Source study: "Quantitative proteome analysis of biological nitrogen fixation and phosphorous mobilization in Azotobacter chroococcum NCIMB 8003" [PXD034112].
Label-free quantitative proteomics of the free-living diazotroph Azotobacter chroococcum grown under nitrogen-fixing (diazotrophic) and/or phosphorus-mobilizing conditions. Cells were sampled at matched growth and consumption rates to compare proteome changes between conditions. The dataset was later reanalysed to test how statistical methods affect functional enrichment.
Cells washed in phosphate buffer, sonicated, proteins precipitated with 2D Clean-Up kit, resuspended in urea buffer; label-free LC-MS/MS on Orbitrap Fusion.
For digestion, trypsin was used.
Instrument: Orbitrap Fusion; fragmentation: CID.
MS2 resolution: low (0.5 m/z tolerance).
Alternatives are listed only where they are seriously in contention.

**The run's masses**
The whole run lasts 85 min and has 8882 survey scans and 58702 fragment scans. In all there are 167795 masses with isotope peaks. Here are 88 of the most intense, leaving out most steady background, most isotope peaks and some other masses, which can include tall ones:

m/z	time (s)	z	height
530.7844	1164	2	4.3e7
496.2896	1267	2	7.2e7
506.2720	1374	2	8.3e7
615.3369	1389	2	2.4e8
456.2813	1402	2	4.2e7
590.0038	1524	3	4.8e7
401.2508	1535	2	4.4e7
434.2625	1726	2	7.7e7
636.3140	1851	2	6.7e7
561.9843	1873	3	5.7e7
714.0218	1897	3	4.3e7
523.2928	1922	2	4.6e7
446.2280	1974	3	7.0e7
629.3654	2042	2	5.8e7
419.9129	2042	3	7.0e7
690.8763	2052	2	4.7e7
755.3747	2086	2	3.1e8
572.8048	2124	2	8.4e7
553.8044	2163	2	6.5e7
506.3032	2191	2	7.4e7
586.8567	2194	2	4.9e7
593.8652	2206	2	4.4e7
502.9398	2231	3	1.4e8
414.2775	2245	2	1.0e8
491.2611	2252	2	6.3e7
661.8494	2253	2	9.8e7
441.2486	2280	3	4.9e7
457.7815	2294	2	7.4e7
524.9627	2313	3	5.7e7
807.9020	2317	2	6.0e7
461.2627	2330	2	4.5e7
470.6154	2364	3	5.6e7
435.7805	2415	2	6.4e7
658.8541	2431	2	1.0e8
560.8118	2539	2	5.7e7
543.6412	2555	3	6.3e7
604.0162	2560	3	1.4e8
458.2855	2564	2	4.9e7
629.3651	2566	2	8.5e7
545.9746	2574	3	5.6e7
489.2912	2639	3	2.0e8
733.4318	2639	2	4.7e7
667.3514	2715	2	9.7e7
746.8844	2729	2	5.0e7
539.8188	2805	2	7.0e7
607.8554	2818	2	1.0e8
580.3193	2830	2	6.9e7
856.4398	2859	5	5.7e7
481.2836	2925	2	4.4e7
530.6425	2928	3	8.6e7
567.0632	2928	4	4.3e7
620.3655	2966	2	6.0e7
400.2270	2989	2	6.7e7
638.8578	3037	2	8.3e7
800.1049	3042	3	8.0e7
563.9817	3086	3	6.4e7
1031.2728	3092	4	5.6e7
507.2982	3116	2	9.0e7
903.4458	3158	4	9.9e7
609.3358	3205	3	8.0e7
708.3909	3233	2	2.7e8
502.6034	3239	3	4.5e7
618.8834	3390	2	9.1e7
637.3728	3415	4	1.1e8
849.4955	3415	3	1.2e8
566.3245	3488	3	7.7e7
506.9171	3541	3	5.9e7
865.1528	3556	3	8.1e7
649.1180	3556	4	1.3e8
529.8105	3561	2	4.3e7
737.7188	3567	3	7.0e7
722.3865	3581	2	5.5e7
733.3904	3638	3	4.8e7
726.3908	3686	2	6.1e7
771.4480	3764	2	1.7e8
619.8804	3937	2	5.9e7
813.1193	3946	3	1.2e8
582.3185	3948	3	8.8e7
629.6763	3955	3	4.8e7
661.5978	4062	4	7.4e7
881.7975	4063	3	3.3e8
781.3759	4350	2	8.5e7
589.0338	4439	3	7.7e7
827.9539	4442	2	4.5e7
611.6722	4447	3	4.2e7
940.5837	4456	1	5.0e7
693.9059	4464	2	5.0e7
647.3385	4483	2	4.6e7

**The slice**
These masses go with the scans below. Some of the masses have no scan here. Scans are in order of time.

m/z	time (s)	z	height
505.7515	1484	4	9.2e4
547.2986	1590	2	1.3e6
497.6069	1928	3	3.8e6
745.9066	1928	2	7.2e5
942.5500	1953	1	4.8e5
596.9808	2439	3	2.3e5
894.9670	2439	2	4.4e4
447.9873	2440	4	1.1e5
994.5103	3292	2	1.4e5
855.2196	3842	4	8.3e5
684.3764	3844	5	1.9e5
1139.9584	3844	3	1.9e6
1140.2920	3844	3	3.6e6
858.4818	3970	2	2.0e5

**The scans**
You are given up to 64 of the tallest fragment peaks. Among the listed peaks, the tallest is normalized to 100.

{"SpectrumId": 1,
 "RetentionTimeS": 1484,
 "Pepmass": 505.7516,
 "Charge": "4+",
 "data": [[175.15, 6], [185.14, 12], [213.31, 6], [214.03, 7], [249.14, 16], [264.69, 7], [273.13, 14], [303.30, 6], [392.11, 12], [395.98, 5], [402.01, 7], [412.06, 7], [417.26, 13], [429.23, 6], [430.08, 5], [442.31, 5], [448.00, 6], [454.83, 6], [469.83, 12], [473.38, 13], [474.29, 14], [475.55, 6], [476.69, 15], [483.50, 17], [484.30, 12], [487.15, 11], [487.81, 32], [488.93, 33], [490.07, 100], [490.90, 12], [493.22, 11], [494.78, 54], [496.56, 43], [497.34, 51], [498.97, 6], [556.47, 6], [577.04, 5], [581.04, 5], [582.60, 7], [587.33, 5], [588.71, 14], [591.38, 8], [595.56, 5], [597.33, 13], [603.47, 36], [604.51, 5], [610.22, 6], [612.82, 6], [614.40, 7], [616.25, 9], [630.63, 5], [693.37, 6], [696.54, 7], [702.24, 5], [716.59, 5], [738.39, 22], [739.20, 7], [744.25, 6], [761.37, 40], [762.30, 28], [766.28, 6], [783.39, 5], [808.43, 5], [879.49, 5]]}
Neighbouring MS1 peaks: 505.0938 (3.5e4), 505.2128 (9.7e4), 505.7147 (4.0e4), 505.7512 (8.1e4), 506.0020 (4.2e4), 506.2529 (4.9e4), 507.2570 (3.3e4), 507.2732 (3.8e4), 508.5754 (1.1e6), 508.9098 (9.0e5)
Candidate sequences: no peptide assigned

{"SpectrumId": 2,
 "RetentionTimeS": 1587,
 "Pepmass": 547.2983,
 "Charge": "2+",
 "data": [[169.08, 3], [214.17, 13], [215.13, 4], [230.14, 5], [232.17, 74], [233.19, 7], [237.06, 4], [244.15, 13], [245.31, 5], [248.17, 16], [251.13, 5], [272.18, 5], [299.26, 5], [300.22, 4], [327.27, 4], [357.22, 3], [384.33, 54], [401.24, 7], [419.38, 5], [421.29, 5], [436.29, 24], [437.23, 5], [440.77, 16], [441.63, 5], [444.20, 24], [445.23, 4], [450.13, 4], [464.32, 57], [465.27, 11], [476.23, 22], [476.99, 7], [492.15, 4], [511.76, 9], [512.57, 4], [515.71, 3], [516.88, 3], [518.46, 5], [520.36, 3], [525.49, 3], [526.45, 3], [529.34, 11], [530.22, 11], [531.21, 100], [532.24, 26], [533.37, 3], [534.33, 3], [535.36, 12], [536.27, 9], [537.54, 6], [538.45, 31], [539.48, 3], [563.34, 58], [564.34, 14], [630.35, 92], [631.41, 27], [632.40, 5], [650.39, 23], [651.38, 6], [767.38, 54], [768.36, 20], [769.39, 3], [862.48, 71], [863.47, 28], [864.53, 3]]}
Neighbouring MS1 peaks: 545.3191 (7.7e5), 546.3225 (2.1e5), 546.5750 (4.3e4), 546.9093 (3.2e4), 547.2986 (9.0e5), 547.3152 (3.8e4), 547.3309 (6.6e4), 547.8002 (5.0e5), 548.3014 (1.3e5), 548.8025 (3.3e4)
Candidate sequences:
- AAALHVSPDGR: 99%
Interpreted peaks:
  214.17 b3
  232.17 y2
  299.26 a4
  327.27 b4
  384.33 y7^2+
  436.29 a5
  440.77 y8^2+
  444.20 y4
  445.23 y4 isotope
  464.32 b5
  465.27 b5 isotope
  476.23 y9^2+
  511.76 y10^2+
  531.21 y5
  532.24 y5 isotope
  535.36 a6
  538.45 prec-H2O^2+
  563.34 b6
  564.34 b6 isotope
  630.35 y6
  631.41 y6 isotope
  650.39 b7
  651.38 b7 isotope
  767.38 y7
  768.36 y7 isotope
  862.48 b9

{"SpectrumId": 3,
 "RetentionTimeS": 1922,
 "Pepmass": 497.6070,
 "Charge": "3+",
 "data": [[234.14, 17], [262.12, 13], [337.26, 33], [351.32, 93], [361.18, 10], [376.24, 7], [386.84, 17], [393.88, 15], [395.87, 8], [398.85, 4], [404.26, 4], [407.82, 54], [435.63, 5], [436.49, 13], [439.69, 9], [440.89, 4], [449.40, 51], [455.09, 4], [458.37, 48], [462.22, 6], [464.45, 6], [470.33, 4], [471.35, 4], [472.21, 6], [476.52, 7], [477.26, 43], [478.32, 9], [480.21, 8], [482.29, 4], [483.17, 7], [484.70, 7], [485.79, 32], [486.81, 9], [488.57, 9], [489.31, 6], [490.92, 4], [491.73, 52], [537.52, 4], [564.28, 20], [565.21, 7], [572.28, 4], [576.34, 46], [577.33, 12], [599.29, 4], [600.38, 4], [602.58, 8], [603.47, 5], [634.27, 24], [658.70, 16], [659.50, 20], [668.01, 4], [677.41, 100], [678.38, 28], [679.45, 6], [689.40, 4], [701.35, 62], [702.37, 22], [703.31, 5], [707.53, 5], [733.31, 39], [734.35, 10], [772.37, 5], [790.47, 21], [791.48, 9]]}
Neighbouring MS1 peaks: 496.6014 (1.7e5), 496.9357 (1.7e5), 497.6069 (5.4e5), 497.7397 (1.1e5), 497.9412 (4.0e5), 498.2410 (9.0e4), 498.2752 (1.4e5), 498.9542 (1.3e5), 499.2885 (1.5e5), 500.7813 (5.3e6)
Candidate sequences:
- RPFYHLTVTNSR: 99%
Interpreted peaks:
  262.12 y2
  351.32 b5^2+
  376.24 y3
  386.84 y7-H2O^2+
  395.87 y7^2+
  407.82 b6^2+
  439.69 b11^3+ or y11-H2O^3+
  449.40 b7-H2O^2+
  458.37 b7^2+
  464.45 y8^2+
  477.26 y4
  478.32 y4 isotope
  491.73 prec-H2O^3+
  564.28 b4
  565.21 b4 isotope
  576.34 y5
  577.33 y5 isotope
  668.01 y11^2+
  677.41 y6
  678.38 y6 isotope
  701.35 b5
  702.37 b5 isotope
  790.47 y7
  791.48 y7 isotope

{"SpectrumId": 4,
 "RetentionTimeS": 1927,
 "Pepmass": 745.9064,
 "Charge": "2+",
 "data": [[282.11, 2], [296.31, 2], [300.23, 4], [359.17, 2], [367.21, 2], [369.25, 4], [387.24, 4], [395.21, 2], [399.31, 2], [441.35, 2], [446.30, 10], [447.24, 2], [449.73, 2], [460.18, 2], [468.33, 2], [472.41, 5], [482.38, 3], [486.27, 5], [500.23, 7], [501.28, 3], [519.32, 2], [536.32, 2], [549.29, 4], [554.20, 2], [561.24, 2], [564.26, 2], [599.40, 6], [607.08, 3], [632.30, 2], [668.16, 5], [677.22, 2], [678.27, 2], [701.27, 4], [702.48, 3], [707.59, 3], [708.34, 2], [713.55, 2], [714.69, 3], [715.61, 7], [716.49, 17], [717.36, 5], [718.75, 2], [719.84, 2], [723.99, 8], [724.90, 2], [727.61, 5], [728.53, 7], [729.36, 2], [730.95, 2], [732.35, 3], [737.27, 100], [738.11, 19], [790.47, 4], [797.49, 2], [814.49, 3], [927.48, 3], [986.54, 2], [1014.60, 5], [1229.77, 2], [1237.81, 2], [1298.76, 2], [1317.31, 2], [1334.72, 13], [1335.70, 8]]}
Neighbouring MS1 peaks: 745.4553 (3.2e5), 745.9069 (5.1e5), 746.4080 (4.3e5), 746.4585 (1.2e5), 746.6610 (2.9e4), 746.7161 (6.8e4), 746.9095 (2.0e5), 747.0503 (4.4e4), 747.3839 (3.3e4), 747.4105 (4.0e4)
Candidate sequences:
- RPFYHLTVTNSR: 99%
Interpreted peaks:
  359.17 y3-NH3
  701.27 b5
  737.27 prec-H2O^2+
  790.47 y7
  814.49 b6
  927.48 y8
  1014.60 b8
  1334.72 y11
  1335.70 y11 isotope

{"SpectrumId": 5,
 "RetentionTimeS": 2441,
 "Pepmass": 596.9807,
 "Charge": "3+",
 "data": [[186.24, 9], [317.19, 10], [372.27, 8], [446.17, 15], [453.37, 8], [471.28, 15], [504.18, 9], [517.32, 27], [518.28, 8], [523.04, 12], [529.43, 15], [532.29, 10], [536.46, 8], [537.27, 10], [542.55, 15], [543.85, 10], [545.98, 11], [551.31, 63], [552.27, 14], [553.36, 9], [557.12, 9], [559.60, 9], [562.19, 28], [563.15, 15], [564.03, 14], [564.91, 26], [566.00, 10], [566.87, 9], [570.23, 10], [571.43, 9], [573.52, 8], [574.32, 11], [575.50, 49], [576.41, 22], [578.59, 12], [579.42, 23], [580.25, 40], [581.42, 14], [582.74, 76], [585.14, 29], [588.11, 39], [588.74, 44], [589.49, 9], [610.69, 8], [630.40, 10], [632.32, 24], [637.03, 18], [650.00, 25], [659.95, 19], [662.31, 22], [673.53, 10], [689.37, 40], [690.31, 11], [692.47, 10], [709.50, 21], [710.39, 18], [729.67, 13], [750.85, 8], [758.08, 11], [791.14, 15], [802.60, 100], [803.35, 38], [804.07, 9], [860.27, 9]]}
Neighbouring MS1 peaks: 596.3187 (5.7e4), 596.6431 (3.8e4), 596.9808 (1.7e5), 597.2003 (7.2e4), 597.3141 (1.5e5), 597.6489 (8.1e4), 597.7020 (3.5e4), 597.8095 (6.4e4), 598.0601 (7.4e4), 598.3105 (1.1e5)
Candidate sequences:
- GKWVKVESWGDAEAAR: 99%
Interpreted peaks:
  186.24 b2
  317.19 y3
  372.27 b3
  446.17 y4
  471.28 b4
  517.32 y5
  518.28 y5 isotope
  579.42 b10^2+
  632.32 y6
  637.03 b11^2+
  659.95 y12^2+
  689.37 y7
  690.31 y7 isotope
  709.50 y13^2+
  802.60 y14^2+

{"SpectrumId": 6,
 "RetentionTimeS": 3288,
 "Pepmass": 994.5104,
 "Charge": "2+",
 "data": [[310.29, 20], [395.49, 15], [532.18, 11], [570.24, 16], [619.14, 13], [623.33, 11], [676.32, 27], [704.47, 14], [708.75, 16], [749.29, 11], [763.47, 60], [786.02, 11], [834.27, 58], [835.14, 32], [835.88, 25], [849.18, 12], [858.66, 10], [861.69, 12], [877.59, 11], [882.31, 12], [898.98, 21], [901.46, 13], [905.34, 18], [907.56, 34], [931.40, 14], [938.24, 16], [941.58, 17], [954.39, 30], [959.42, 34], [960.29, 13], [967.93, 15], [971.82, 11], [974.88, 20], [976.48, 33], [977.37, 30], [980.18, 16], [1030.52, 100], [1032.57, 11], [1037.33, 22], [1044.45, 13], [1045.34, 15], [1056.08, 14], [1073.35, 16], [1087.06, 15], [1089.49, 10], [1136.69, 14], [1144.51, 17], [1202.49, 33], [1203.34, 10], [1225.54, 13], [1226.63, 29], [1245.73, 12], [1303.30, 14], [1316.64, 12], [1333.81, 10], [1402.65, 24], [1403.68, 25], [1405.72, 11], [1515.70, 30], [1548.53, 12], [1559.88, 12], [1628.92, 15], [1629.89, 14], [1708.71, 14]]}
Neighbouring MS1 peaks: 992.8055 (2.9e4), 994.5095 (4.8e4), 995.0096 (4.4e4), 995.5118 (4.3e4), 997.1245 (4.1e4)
Candidate sequences:
- YPVLLSNGNPVASGSEGNGR: 85%
Interpreted peaks:
  532.18 y5
  676.32 y7
  763.47 y8
  834.27 y9
  835.14 y9 isotope
  941.58 b9-NH3
  1030.52 y11
  1136.69 b11-H2O
  1144.51 y12
  1225.54 b12
  1402.65 y15
  1403.68 y15 isotope
  1515.70 y16
  1628.92 y17
  1629.89 y17 isotope

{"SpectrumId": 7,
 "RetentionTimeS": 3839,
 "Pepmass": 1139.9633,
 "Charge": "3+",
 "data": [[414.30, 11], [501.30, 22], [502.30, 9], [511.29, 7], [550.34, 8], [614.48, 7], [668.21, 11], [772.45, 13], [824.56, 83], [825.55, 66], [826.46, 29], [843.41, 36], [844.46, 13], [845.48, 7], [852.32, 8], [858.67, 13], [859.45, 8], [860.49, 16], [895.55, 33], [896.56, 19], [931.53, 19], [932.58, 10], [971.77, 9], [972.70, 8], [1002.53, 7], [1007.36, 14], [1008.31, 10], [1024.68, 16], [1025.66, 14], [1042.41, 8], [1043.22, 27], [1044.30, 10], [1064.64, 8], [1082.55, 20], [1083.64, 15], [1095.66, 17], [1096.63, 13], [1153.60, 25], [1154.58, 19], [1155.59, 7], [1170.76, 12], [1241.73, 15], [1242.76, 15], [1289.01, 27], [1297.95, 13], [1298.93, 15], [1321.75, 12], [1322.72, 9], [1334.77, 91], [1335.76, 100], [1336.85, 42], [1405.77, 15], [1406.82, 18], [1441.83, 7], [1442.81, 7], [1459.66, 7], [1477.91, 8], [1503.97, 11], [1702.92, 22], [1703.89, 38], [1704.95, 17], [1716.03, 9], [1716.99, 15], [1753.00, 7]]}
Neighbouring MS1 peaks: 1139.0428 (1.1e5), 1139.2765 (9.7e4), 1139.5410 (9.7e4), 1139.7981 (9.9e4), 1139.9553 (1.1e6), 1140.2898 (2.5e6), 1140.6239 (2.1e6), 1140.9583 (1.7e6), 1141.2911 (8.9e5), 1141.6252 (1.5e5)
Candidate sequences:
- LTEGGAATAAPAAAPAPAAAAPAAAAPAAAEAPILSPAAR: 90%
Interpreted peaks:
  414.30 y4
  501.30 y5
  502.30 y5 isotope
  511.29 b6-H2O
  614.48 y6
  772.45 b9
  824.56 y8
  843.41 b10
  844.46 b10 isotope
  858.67 y19^2+
  895.55 y9
  896.56 y9 isotope
  971.77 b24^2+
  1007.36 b25^2+
  1024.68 y10
  1042.41 b26^2+
  1064.64 b13-H2O
  1082.55 b13
  1083.64 b13 isotope
  1095.66 y11
  1096.63 y11 isotope
  1153.60 b14
  1154.58 b14 isotope
  1297.95 b32^2+
  1321.75 b16
  1322.72 b16 isotope
  1334.77 y14
  1405.77 y15
  1702.92 b21
  1716.03 y19

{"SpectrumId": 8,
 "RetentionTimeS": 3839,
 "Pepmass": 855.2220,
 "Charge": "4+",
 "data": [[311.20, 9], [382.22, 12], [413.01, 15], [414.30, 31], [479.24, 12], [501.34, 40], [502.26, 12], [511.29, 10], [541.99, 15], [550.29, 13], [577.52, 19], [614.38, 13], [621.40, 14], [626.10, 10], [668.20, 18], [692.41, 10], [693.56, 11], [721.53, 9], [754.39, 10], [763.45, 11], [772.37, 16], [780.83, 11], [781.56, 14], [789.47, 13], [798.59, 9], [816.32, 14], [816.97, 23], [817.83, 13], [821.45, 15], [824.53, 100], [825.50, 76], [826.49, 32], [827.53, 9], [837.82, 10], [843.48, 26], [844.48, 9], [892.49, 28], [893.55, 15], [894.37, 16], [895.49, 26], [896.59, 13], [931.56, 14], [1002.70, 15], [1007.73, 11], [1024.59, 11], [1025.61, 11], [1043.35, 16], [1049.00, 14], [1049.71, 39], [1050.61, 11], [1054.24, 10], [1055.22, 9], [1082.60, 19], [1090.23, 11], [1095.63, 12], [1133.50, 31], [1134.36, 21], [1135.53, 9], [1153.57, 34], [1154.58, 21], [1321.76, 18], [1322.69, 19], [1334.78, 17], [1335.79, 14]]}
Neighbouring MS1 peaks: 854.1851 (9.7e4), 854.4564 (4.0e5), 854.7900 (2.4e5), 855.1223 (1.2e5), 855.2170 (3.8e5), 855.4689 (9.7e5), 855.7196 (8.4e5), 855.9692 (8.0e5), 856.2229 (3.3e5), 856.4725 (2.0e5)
The same neutral mass as scan 7, at another charge and at about the same time. Recurring here: that scan's y4, y5, y6, y8, y9, y10, y11 and y14.
Candidate sequences:
- LTEGGAATAAPAAAPAPAAAAPAAAAPAAAEAPILSPAAR: 90%
Interpreted peaks:
  413.01 y8^2+
  414.30 y4
  501.34 y5
  502.26 y5 isotope
  511.29 b6-H2O
  614.38 y6
  754.39 b9-H2O
  772.37 b9
  824.53 y8
  843.48 b10
  844.48 b10 isotope
  894.37 y20^2+
  895.49 y9
  896.59 y9 isotope
  1024.59 y10
  1082.60 b13
  1095.63 y11
  1133.50 y26^2+
  1153.57 b14
  1154.58 b14 isotope
  1321.76 b16
  1334.78 y14
  1335.79 y14 isotope

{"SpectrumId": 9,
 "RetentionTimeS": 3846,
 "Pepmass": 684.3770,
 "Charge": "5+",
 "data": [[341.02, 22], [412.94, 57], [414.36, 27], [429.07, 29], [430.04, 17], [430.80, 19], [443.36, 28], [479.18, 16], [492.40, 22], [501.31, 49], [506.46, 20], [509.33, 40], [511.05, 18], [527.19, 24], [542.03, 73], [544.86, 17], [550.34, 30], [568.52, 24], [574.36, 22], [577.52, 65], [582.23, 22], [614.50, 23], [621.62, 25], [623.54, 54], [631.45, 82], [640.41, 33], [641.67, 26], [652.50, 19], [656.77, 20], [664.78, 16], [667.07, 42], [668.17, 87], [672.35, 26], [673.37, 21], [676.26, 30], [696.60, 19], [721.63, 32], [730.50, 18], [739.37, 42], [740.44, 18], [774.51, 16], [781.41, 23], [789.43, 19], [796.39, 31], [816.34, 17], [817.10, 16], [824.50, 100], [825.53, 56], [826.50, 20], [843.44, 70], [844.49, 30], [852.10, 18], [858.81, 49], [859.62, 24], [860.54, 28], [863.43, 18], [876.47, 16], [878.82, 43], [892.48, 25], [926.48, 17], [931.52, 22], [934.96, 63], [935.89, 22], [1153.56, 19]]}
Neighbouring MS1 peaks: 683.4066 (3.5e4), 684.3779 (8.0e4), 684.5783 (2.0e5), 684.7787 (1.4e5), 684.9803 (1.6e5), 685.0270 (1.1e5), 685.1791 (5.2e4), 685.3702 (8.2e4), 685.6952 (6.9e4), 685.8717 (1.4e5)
The same neutral mass as scan 8, in a different charge state and at about the same time. Shared peaks include scan 8's b10, b14, y4, y5, y6, y8 and y8^2+.
Candidate sequences:
- LTEGGAATAAPAAAPAPAAAAPAAAAPAAAEAPILSPAAR: 90%
Interpreted peaks:
  412.94 y8^2+
  414.36 y4
  501.31 y5
  582.23 b7-H2O
  614.50 y6
  668.17 y14^2+
  774.51 y17^2+
  816.34 b20^2+
  824.50 y8
  825.53 y8 isotope
  843.44 b10
  844.49 b10 isotope
  852.10 b21^2+
  1153.56 b14

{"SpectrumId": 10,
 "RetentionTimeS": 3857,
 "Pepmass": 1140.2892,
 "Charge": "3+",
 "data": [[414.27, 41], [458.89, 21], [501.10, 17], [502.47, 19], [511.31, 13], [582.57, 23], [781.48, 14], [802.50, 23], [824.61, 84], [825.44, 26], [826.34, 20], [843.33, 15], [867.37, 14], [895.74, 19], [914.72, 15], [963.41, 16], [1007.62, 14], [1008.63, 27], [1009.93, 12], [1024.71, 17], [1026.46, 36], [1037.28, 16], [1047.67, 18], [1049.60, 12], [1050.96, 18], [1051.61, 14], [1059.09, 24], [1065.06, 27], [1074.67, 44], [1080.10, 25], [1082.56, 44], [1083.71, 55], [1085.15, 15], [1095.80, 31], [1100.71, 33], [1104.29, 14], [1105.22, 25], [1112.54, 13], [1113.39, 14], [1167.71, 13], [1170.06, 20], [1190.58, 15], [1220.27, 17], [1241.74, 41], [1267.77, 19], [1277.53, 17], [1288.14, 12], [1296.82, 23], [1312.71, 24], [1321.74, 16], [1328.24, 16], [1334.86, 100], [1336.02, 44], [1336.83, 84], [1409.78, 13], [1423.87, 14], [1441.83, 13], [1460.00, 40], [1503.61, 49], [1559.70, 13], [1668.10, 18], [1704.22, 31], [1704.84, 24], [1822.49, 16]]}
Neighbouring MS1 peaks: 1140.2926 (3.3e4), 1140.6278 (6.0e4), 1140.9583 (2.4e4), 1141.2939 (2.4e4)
Candidate sequences:
- LTEGGAATAAPAAAPAPAAAAPAAAAPAAAEAPILSPAAR as its M+1 isotope: 90%
Interpreted peaks:
  414.27 y4
  511.31 b6-H2O
  824.61 y8
  825.44 y8 isotope
  843.33 b10 or b21-H2O^2+
  895.74 y9
  1024.71 y10
  1082.56 b13
  1095.80 y11
  1288.14 y30^2+
  1321.74 b16
  1334.86 y14
  1336.02 y14 isotope
  1409.78 y33^2+

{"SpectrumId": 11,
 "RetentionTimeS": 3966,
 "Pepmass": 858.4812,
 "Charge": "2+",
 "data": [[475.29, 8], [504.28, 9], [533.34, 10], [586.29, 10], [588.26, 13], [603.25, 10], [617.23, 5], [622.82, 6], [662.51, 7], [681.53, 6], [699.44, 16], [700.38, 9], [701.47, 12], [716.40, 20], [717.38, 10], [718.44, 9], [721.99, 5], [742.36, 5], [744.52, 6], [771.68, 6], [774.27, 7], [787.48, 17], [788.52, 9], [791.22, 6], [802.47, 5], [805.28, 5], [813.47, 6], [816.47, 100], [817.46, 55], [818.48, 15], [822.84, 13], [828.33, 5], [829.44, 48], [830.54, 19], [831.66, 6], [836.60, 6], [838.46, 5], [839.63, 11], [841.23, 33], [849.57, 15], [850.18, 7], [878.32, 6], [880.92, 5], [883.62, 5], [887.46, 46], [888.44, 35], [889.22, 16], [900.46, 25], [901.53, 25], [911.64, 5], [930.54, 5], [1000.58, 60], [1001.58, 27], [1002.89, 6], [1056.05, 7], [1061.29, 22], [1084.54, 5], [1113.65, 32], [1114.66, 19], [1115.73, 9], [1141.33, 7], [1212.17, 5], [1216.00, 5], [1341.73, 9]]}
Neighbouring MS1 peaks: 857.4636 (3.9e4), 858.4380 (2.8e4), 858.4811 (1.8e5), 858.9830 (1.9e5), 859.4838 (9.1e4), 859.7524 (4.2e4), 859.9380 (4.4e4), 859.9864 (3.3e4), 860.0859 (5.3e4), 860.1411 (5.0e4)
Candidate sequences:
- QFVEVIIAPSVSAEAR: 99%
Interpreted peaks:
  504.28 b4
  533.34 y5
  586.29 b5-NH3
  603.25 b5
  699.44 b6-NH3
  700.38 b6-NH3 isotope
  701.47 y7-H2O
  716.40 b6
  717.38 b6 isotope
  816.47 y8
  817.46 y8 isotope
  829.44 b7
  830.54 b7 isotope
  849.57 prec-H2O^2+
  883.62 b8-NH3
  887.46 y9
  900.46 b8
  1000.58 y10
  1001.58 y10 isotope
  1084.54 b10
  1113.65 y11
  1114.66 y11 isotope
  1341.73 y13 or b13

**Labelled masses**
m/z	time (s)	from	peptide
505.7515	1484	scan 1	not assigned
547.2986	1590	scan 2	AAALHVSPDGR
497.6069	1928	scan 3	RPFYHLTVTNSR
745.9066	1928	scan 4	RPFYHLTVTNSR
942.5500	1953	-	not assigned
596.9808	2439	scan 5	GKWVKVESWGDAEAAR
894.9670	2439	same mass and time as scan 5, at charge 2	GKWVKVESWGDAEAAR
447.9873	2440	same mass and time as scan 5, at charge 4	GKWVKVESWGDAEAAR
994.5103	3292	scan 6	YPVLLSNGNPVASGSEGNGR
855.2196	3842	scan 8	LTEGGAATAAPAAAPAPAAAAPAAAAPAAAEAPILSPAAR
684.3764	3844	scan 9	LTEGGAATAAPAAAPAPAAAAPAAAAPAAAEAPILSPAAR
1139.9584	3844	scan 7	LTEGGAATAAPAAAPAPAAAAPAAAAPAAAEAPILSPAAR
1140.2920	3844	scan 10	LTEGGAATAAPAAAPAPAAAAPAAAAPAAAEAPILSPAAR as its M+1 isotope
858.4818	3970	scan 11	QFVEVIIAPSVSAEAR